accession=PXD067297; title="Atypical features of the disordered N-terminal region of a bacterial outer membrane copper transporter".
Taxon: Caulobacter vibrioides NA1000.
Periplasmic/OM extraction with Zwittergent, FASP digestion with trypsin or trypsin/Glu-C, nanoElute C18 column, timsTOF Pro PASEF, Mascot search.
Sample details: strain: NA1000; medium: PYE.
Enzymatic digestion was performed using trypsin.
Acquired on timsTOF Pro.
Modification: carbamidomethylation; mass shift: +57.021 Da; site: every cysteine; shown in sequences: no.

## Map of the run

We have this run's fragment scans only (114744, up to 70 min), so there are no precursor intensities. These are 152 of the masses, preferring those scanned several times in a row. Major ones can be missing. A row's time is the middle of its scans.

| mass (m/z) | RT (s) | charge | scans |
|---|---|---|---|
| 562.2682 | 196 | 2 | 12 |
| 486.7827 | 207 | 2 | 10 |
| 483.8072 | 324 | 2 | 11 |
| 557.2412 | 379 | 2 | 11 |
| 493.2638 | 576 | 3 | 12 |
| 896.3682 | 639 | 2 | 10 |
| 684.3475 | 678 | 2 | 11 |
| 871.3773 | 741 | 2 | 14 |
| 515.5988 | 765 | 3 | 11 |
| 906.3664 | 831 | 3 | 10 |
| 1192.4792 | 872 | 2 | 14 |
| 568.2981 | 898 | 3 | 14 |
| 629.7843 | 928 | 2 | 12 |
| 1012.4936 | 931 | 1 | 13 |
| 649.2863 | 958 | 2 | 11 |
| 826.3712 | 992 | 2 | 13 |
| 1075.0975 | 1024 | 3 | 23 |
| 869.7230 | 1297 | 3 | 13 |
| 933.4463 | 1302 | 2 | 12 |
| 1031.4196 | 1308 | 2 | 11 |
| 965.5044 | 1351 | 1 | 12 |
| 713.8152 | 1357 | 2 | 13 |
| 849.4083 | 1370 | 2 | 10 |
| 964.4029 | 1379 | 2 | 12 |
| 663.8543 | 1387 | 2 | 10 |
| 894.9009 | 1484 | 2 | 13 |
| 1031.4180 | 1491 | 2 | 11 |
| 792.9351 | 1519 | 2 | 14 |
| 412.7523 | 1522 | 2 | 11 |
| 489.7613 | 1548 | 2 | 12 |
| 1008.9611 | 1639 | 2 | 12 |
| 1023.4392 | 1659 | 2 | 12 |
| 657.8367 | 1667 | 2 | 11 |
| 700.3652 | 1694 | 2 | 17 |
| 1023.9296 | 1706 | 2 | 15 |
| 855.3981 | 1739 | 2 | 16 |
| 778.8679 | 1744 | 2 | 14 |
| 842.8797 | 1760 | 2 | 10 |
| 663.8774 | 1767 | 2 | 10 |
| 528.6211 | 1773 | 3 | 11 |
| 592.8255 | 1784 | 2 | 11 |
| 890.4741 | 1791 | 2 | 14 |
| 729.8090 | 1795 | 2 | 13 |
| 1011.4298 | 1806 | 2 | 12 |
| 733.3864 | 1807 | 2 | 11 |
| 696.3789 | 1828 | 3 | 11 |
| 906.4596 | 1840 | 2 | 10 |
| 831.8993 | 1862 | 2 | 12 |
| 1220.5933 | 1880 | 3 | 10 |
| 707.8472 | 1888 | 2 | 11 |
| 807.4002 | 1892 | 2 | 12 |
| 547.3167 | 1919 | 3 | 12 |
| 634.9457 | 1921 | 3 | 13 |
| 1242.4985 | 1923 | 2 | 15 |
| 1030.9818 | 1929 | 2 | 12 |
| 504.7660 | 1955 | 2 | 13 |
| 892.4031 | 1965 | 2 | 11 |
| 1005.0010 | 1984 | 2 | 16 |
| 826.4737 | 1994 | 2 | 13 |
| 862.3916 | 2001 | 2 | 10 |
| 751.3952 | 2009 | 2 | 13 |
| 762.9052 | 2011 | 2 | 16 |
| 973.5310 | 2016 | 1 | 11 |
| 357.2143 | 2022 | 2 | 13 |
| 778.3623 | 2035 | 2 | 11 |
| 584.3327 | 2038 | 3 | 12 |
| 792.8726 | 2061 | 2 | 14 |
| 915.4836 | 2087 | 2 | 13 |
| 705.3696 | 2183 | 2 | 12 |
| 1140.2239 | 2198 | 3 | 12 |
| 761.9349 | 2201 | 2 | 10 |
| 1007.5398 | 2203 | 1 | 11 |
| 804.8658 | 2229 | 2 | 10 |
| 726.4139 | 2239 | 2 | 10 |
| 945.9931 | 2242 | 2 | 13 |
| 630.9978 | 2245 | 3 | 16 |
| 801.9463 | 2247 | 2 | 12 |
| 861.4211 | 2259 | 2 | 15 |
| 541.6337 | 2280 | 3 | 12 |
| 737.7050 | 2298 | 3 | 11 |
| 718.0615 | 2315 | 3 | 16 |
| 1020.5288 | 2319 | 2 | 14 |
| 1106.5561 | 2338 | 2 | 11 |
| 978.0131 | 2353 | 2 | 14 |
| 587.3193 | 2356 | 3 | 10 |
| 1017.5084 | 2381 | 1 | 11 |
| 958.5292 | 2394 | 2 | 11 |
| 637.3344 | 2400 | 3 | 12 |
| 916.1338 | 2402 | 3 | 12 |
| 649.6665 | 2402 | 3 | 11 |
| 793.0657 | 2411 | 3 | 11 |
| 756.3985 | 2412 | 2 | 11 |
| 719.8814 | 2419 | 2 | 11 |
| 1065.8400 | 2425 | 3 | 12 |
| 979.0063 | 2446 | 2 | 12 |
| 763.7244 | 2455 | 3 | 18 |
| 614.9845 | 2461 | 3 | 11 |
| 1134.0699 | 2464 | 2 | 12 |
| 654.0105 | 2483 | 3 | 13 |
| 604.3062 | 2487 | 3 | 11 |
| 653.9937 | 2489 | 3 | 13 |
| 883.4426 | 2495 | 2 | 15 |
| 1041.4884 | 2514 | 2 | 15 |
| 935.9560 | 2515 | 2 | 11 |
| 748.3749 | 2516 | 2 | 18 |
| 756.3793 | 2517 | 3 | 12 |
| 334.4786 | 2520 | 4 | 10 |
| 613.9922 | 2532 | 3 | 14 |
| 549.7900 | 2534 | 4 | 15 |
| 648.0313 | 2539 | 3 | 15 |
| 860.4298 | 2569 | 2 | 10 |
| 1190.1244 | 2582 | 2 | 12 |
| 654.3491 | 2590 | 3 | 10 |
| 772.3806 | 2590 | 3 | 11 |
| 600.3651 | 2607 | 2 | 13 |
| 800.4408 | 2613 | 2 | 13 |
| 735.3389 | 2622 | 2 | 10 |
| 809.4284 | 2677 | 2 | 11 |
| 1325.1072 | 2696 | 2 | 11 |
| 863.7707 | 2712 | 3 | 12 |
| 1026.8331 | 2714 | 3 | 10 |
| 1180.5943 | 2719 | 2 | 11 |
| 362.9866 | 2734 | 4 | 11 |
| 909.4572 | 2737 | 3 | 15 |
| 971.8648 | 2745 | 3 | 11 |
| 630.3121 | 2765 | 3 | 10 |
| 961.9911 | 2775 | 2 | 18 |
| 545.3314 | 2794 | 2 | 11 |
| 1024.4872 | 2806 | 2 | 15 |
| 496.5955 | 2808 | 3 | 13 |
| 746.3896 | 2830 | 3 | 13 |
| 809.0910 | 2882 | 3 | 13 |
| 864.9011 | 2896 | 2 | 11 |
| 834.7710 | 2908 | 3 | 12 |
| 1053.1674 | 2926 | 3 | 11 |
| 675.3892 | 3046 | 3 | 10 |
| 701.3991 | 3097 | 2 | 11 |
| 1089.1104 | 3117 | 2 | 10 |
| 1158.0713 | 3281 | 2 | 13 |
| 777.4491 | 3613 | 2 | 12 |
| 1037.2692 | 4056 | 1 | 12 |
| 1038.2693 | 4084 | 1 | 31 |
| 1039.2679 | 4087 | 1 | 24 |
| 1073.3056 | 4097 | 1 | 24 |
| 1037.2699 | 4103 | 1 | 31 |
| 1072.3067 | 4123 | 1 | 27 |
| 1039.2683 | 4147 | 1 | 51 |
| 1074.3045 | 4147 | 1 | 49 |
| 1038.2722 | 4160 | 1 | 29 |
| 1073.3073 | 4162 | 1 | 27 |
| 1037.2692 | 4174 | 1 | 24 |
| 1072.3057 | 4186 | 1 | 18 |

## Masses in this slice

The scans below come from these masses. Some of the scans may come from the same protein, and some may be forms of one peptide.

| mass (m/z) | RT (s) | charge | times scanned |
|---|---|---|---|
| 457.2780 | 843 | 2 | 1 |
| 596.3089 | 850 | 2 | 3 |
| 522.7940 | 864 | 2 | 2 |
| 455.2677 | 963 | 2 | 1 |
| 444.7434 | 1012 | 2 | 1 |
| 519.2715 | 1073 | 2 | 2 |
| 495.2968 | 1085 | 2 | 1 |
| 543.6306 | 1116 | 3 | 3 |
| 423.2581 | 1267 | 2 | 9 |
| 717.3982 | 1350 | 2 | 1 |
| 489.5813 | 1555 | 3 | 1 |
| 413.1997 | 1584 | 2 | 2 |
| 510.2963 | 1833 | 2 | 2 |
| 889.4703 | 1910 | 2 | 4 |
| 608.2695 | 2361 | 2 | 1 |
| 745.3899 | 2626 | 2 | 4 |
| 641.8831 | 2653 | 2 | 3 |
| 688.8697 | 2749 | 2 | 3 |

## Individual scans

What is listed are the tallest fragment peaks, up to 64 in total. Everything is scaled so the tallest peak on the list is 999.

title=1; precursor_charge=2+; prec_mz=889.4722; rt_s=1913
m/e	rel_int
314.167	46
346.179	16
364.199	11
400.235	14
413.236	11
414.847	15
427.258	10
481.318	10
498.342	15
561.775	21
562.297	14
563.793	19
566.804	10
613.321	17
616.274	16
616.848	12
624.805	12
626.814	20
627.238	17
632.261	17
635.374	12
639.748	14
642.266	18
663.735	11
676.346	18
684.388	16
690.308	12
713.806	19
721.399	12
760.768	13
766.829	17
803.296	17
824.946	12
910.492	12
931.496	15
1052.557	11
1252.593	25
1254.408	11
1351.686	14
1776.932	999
Interpretation: ELALVEATTEKPGTYR
Reliability: 90%
Annotated peaks:
ion	m/z
b3	314.167
b4	427.258
y10++	562.297
y11++	626.814
y12++	676.346
y6	721.399
y15++	824.946
b9-H2O	910.492
y9	1052.557
y11	1252.593
y12	1351.686

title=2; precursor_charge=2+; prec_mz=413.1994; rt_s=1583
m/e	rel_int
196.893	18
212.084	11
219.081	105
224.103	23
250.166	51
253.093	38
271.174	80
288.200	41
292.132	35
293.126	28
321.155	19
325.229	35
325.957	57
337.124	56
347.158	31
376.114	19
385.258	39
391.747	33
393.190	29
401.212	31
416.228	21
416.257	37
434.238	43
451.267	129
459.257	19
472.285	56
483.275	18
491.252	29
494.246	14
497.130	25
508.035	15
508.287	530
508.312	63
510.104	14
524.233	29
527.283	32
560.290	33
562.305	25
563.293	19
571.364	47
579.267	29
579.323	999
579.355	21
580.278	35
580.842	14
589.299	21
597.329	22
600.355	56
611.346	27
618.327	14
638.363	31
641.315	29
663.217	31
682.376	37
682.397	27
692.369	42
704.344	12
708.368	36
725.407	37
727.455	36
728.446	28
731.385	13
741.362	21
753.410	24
Interpretation: DMAGYLR
Reliability: 98%
Annotated peaks:
ion	m/z
a2	219.081
y2-NH3	271.174
y2	288.200
y3-NH3	434.238
y3	451.267
y4-NH3	491.252
y4	508.287
y5-NH3	562.305
y5	579.323

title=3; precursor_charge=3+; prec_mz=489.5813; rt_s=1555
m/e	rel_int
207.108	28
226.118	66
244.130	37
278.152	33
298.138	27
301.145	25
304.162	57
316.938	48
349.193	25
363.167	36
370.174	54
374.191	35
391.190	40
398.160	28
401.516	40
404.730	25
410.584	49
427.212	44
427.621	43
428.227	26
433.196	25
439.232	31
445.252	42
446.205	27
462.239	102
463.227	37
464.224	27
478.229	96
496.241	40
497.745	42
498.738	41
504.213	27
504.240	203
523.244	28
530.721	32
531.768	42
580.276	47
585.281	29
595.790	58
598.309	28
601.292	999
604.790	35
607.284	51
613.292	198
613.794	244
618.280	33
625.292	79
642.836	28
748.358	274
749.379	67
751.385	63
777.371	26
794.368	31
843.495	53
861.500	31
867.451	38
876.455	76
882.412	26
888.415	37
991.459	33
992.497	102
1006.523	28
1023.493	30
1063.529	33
Interpretation: GALYADKFPAEER
Reliability: 99%
Annotated peaks:
ion	m/z
internal DK	244.130
internal PAE	298.138
y5++	301.145
y2	304.162
y3	433.196
internal YADK	478.229
y8++	496.241
y4	504.240
y9-NH3++	523.244
y9++	531.768
y5	601.292
y10-NH3++	604.790
y10++	613.292
y10++ isotope	613.794
y6	748.358
y7	876.455

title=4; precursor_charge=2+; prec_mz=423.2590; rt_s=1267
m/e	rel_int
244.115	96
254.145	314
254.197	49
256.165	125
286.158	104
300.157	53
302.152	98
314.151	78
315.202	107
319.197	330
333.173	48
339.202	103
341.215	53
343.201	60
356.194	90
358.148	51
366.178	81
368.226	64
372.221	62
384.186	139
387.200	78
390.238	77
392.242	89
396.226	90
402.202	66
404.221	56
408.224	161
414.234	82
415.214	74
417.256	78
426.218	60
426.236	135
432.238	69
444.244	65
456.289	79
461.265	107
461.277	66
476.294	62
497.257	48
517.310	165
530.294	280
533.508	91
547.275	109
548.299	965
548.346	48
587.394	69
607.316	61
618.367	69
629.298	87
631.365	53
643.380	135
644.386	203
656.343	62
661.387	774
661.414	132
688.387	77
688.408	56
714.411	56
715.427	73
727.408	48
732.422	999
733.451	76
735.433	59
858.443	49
Interpretation: LALSAATAK
Reliability: 99%
Annotated peaks:
ion	m/z
y3	319.197
y4-H2O	372.221
y4	390.238
y5-NH3	444.244
b5	456.289
y5	461.277
y6-H2O	530.294
y6	548.299
y7-H2O	643.380
y7	661.387
y8-H2O	714.411
y8	732.422

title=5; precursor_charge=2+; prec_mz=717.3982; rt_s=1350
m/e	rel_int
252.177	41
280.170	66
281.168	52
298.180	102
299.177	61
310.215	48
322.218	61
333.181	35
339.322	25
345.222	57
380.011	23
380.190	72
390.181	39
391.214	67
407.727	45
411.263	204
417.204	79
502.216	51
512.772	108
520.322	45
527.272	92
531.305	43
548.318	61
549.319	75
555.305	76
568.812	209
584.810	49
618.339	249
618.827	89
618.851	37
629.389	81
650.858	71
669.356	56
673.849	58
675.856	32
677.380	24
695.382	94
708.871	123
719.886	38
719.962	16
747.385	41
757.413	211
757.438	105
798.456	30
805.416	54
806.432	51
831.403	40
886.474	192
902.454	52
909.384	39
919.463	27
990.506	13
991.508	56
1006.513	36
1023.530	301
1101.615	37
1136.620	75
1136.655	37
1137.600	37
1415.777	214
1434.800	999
Interpretation: PTVIHEQNAVLGR
Reliability: 99%
Annotated peaks:
ion	m/z
b3-H2O	280.170
b3	298.180
y3	345.222
internal IHE	380.190
b4	411.263
a5	520.322
b5	548.318
y10++	568.812
y11++	618.339
p-NH3++	708.871
y7	757.438
b7	805.416
y8	886.474
b8-NH3	902.454
b8	919.463
b9	990.506
y9-NH3	1006.513
y9	1023.530
y10	1136.620

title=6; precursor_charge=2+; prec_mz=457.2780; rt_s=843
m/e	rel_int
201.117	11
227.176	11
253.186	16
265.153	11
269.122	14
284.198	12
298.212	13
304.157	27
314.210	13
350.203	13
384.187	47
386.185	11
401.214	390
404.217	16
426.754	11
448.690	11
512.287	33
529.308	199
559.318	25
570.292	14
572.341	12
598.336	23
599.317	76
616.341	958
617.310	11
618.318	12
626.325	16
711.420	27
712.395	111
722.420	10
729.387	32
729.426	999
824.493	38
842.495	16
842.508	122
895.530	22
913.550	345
Interpretation: ALLSKPER
Reliability: 99%
Annotated peaks:
ion	m/z
internal LL	227.176
b3	298.212
y3-NH3	384.187
y3	401.214
y4-NH3	512.287
y4	529.308
y5-H2O	598.336
y5-NH3	599.317
y5	616.341
y6-H2O	711.420
y6-NH3	712.395
y6	729.426
y7-H2O	824.493
y7	842.508
p	913.550

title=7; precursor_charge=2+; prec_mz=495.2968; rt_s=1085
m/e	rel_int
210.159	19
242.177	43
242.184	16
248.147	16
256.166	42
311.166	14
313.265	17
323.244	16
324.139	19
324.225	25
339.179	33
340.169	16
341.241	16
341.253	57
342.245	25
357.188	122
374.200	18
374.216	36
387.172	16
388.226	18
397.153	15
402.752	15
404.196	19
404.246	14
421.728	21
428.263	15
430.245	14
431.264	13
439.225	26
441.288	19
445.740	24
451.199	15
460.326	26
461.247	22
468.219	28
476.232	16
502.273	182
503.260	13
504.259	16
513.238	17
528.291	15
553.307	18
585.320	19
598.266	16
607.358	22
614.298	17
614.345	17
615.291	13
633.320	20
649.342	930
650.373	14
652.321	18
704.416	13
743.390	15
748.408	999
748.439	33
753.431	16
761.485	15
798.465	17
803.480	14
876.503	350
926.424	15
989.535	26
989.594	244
Interpretation: LKVFQQAR
Reliability: 99%
Annotated peaks:
ion	m/z
b2	242.184
a3	313.265
b3-H2O	323.244
b3-NH3	324.225
b3	341.253
y3-NH3	357.188
y3	374.216
y7-NH3++	430.245
y4	502.273
internal VFQQ	503.260
y5	649.342
y6	748.408
y7	876.503

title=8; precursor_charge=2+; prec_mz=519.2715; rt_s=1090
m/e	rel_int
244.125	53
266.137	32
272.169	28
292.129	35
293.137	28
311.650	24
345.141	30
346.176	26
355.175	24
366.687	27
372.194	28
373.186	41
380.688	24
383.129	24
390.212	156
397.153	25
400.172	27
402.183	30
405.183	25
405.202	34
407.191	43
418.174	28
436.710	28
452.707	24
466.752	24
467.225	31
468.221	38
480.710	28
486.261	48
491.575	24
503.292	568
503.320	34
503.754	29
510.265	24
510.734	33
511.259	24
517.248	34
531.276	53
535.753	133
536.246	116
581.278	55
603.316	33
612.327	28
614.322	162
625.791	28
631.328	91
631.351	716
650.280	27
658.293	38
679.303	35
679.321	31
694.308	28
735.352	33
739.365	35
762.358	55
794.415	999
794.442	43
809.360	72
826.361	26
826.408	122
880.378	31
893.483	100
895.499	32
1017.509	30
Interpretation: SGVYQIQSR
Reliability: 99%
Annotated peaks:
ion	m/z
internal YQ	292.129
y3-H2O	372.194
y3-NH3	373.186
y3	390.212
b4	407.191
y8-H2O++	466.752
y4-NH3	486.261
y4	503.292
p-H2O++	510.265
y5-NH3	614.322
y5	631.351
y6	794.415
y7	893.483

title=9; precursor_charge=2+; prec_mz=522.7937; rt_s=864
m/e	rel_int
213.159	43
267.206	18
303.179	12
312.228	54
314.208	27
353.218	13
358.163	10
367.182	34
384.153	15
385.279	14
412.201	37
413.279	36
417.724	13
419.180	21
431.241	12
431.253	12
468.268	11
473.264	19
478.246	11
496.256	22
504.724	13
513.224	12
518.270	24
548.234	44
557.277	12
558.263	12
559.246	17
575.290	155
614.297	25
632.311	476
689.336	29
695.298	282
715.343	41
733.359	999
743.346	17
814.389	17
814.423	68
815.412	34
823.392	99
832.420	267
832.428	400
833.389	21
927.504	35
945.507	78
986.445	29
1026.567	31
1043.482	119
Interpretation: VLVTGGSQGAR
Reliability: 99%
Annotated peaks:
ion	m/z
b2	213.159
y3	303.179
b3	312.228
internal LVT	314.208
y8++	367.182
a4	385.279
b4	413.279
y4	431.241
y10++	473.264
y5	518.270
y6-H2O	557.277
y6-NH3	558.263
y6	575.290
y7-H2O	614.297
y7	632.311
y8-H2O	715.343
y8	733.359
y9-H2O	814.423
y9-NH3	815.412
y9	832.428
y10-H2O	927.504
y10	945.507
Probable co-eluting peptide: GYKFEEDR, charge 2, m/z 522.24; its peaks: b4 496.256, y4 548.234, y5 695.298, y6 823.392

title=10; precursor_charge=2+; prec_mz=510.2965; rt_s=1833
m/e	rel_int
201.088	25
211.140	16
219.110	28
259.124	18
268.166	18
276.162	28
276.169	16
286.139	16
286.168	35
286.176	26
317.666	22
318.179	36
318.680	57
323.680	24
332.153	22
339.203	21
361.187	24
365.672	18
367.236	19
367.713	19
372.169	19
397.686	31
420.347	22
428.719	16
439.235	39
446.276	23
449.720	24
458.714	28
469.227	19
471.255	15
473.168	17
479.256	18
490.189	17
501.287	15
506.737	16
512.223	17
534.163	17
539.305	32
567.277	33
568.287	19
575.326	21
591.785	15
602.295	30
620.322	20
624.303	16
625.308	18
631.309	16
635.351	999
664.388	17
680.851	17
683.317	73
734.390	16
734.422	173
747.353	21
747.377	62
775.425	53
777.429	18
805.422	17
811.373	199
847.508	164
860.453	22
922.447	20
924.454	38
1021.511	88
Interpretation: TALVPVYTR
Reliability: 99%
Annotated peaks:
ion	m/z
b3-H2O	268.166
y2	276.169
b3	286.176
y5++	318.179
b4-H2O	367.236
y6++	367.713
y3	439.235
p-H2O++	501.287
y5	635.351
y6	734.422
y7	847.508

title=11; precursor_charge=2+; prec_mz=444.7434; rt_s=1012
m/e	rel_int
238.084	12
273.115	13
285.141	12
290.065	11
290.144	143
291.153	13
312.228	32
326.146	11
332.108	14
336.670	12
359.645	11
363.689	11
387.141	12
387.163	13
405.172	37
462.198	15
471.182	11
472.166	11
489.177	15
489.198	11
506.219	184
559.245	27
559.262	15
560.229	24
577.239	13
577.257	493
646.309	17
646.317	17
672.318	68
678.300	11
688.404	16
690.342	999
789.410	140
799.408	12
Interpretation: VVLATDDR
Reliability: 99%
Annotated peaks:
ion	m/z
y2-NH3	273.115
y2	290.144
b3	312.228
internal TDD	332.108
y6-H2O++	336.670
y3-H2O	387.163
y3	405.172
y4-NH3	489.198
y4	506.219
y5-H2O	559.245
y5-NH3	560.229
y5	577.257
y6	690.342
y7	789.410

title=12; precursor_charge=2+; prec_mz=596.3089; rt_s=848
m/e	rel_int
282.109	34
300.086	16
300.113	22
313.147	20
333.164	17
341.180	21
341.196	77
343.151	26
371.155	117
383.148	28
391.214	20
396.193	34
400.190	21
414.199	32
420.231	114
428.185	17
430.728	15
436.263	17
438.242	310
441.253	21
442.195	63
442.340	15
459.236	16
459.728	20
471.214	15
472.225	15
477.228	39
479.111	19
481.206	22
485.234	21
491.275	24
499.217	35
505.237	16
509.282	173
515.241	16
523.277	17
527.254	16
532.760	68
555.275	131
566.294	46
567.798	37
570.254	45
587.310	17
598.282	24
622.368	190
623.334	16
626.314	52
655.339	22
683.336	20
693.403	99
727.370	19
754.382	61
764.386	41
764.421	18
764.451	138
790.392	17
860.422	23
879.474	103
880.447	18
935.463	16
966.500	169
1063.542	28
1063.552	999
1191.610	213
Interpretation: GAPSDAALAPHGK
Reliability: 99%
Annotated peaks:
ion	m/z
b4	313.147
y3	341.196
internal APSD	371.155
b5	428.185
y4	438.242
internal PSDAA	442.195
b6-H2O	481.206
b6	499.217
y5	509.282
y11-H2O++	523.277
internal PSDAAL	555.275
y12++	567.798
b7	570.254
p-H2O++	587.310
y6	622.368
a8	655.339
b8	683.336
y7	693.403
b9	754.382
y8	764.451
y9	879.474
y10	966.500
y11	1063.552
p	1191.610

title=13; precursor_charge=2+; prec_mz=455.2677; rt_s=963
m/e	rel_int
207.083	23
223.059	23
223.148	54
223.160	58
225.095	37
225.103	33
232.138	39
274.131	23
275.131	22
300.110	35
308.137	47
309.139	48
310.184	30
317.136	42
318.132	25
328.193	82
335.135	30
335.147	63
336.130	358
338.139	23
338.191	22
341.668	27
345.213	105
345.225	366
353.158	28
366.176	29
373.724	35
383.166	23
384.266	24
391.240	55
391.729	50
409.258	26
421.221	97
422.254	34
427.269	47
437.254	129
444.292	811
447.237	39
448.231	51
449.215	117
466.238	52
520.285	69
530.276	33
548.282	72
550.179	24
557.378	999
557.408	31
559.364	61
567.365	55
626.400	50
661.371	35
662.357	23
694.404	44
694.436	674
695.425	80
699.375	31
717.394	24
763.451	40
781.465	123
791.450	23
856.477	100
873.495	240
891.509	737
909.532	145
Interpretation: QSHLVIGR
Reliability: 99%
Annotated peaks:
ion	m/z
y2	232.138
y3-NH3	328.193
b3-H2O	335.147
b3-NH3	336.130
y3	345.225
b3	353.158
y7++	391.240
y4-NH3	427.269
y4	444.292
b4-H2O	448.231
b4-NH3	449.215
b4	466.238
b5-NH3	548.282
y5	557.378
b6-NH3	661.371
y6	694.436
b7-H2O	717.394
y7-H2O	763.451
y7	781.465
p	909.532

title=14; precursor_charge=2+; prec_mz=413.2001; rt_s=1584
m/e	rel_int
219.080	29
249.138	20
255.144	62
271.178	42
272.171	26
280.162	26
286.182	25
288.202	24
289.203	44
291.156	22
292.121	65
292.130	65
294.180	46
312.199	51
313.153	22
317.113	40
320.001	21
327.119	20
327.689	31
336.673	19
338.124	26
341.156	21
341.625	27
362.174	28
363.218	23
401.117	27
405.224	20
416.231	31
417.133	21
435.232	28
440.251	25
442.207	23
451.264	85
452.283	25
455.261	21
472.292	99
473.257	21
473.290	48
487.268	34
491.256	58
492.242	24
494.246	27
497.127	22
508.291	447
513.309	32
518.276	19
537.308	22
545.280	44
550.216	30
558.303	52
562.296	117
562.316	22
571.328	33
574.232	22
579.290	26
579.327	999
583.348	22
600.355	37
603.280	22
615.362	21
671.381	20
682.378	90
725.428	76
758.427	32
The same precursor as scan 2 and at about the same time. The peaks in common include that scan's y2, y3, y4 and y5.
Interpretation: DMAGYLR
Reliability: 98%
Annotated peaks:
ion	m/z
a2	219.080
y2-NH3	271.178
y2	288.202
internal AGY	292.130
y3	451.264
y4-NH3	491.256
y4	508.291
y5-NH3	562.296
y5	579.327

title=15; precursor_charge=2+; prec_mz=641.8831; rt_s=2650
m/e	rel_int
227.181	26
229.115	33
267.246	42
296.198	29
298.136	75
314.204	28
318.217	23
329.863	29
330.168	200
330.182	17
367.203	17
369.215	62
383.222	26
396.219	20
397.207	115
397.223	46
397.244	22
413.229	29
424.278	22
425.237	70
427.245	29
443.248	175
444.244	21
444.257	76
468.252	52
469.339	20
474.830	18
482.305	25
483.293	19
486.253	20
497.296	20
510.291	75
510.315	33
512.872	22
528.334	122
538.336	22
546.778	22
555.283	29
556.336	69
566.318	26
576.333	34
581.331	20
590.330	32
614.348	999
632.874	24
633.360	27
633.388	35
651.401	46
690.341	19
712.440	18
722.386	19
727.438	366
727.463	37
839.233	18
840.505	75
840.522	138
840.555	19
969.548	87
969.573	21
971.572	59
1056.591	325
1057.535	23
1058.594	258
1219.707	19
Interpretation: LLSELIPEAVAK
Reliability: 90%
Annotated peaks:
ion	m/z
b3-H2O	296.198
b3	314.204
internal LSE	330.168
internal PEAV	397.207
b4-H2O	425.237
b4	443.248
b5	556.336
y11-H2O++	576.333
y6	614.348
p-H2O++	632.874
p-NH3++	633.360
b6-H2O	651.401
y7	727.438
y8	840.522
y9	969.573
y10	1056.591

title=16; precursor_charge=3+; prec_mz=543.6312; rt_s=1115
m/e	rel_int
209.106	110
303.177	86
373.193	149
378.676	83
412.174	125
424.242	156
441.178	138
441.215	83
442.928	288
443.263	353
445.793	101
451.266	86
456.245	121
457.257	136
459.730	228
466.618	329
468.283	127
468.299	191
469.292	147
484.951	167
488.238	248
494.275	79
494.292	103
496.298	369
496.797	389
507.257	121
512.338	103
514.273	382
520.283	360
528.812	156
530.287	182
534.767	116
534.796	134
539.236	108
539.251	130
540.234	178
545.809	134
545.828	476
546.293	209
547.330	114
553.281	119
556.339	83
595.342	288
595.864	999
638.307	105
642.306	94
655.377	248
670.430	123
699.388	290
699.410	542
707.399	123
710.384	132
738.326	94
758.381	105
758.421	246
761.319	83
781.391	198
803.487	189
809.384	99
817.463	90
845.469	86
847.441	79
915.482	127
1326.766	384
Interpretation: ACAHVVGNPVRPPVR
Reliability: 90%
Annotated peaks:
ion	m/z
y12+++	442.928
y12+++ isotope	443.263
y4-NH3	451.266
y4	468.299
y9++	496.298
y9++ isotope	496.797
b5	539.236
y10++	545.828
b6	638.307
y12-NH3++	655.377
y13++	699.410
y7-NH3	803.487
b8	809.384
y12	1326.766

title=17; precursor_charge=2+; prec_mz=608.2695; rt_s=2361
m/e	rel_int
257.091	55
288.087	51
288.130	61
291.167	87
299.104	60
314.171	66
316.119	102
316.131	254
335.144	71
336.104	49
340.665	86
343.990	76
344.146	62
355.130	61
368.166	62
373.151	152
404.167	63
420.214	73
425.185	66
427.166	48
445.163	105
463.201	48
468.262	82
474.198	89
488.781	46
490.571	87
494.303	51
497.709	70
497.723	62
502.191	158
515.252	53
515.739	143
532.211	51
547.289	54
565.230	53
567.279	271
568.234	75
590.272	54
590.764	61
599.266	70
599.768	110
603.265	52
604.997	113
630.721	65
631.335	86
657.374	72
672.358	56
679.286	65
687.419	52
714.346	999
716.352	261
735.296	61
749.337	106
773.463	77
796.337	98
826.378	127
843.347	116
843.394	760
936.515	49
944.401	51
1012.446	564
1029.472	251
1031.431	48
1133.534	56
Interpretation: GEWEFFEGSK
Reliability: 99%
Annotated peaks:
ion	m/z
y3	291.167
internal EW	316.131
b3	373.151
y4	420.214
internal WEF	463.201
a4	474.198
b4	502.191
y5	567.279
p-H2O++	599.266
y6	714.346
b6	796.337
y7	843.394
y8-NH3	1012.446
y8	1029.472

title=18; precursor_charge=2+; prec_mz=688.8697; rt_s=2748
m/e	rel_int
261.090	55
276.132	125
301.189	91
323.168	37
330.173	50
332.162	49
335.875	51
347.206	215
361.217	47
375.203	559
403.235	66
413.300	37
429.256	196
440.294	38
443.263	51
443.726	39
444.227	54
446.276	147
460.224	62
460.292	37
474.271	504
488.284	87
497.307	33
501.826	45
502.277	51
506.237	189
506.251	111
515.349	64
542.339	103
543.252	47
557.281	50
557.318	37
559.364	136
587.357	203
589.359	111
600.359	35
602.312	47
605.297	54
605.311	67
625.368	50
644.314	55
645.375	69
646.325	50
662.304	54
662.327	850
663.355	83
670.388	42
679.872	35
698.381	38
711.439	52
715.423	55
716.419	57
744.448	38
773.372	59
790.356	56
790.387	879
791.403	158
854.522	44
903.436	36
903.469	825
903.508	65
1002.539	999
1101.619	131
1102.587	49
Interpretation: AGFVVLQGVMEAR
Reliability: 99%
Annotated peaks:
ion	m/z
internal ME	261.090
b3	276.132
a4	347.206
b4	375.203
internal GFVV	403.235
y8-NH3++	443.726
a5	446.276
b5	474.271
y4	506.237
a6	559.364
b6	587.357
y5	605.311
y6-H2O	644.314
y6	662.327
p-H2O++	679.872
b7-NH3	698.381
b7	715.423
y7-NH3	773.372
y7	790.387
y8	903.469
b10	1002.539
y10	1101.619

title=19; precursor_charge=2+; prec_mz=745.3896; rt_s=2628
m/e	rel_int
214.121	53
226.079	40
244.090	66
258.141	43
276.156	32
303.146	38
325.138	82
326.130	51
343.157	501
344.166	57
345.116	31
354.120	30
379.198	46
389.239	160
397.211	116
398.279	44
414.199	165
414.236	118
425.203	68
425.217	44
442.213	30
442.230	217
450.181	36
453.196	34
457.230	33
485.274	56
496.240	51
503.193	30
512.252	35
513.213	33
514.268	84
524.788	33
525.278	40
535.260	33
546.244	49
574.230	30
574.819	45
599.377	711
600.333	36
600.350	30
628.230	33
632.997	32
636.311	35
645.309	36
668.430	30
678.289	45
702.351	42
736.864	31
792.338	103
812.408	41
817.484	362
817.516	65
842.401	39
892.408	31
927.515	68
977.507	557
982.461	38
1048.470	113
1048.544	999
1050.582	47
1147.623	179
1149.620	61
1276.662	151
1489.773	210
Interpretation: VNEVACAFPILEK
Reliability: 99%
Annotated peaks:
ion	m/z
b2	214.121
y2-H2O	258.141
y2	276.156
b3-NH3	326.130
b3	343.157
y3	389.239
internal NEVA	414.199
a4	414.236
b4-NH3	425.203
b4	442.230
internal ACAF	450.181
b5-NH3	496.240
y9++	524.788
y5	599.377
p-NH3++	736.864
y7	817.484
y8	977.507
y9	1048.544
y10	1147.623
y11	1276.662
p	1489.773

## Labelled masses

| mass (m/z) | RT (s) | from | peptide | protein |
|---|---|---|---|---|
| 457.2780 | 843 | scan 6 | ALLSKPER | murG |
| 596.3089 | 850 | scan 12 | GAPSDAALAPHGK | ABC transporter, periplasmic component (A0A0H3C9E9) |
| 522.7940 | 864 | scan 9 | VLVTGGSQGAR | murG |
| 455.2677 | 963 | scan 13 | QSHLVIGR | murG |
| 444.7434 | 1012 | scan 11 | VVLATDDR | murG |
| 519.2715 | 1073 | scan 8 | SGVYQIQSR | ABC transporter, periplasmic component (A0A0H3C9E9) |
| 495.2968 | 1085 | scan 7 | LKVFQQAR | murG |
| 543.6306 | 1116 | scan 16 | ACAHVVGNPVRPPVR | murG |
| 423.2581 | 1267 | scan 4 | LALSAATAK | murG |
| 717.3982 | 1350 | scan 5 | PTVIHEQNAVLGR | murG |
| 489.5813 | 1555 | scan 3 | GALYADKFPAEER | murG |
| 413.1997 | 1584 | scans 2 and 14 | DMAGYLR | murG |
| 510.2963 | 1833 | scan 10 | TALVPVYTR | ABC transporter, periplasmic component (A0A0H3C9E9) |
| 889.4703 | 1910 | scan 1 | ELALVEATTEKPGTYR | ABC transporter, periplasmic component (A0A0H3C9E9) |
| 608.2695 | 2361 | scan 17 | GEWEFFEGSK | ABC transporter, periplasmic component (A0A0H3C9E9) |
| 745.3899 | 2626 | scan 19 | VNEVACAFPILEK | murG |
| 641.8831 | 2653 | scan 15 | LLSELIPEAVAK | murG |
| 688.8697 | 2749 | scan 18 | AGFVVLQGVMEAR | murG |

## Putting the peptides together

- Scans 1, 8, 10, 12 and 17: 5 peptides of ABC transporter, periplasmic component (CCNA_02275, A0A0H3C9E9). These scans cover residues 75-99, 117-126, 147-159 and 228-236 of its 261 residues.
- Scans 2, 3, 4, 5, 6, 7, 9, 11, 13, 14, 15, 16, 18 and 19: 13 peptides of UDP-N-acetylglucosamine--N-acetylmuramyl-(pentapeptide) pyrophosphoryl-undecaprenol N-acetylglucosamine transferase (murG, B8H091). These scans cover residues 33-62, 72-84, 116-128, 137-149, 156-170, 186-208, 217-224, 250-264 and 325-332 of its 361 residues.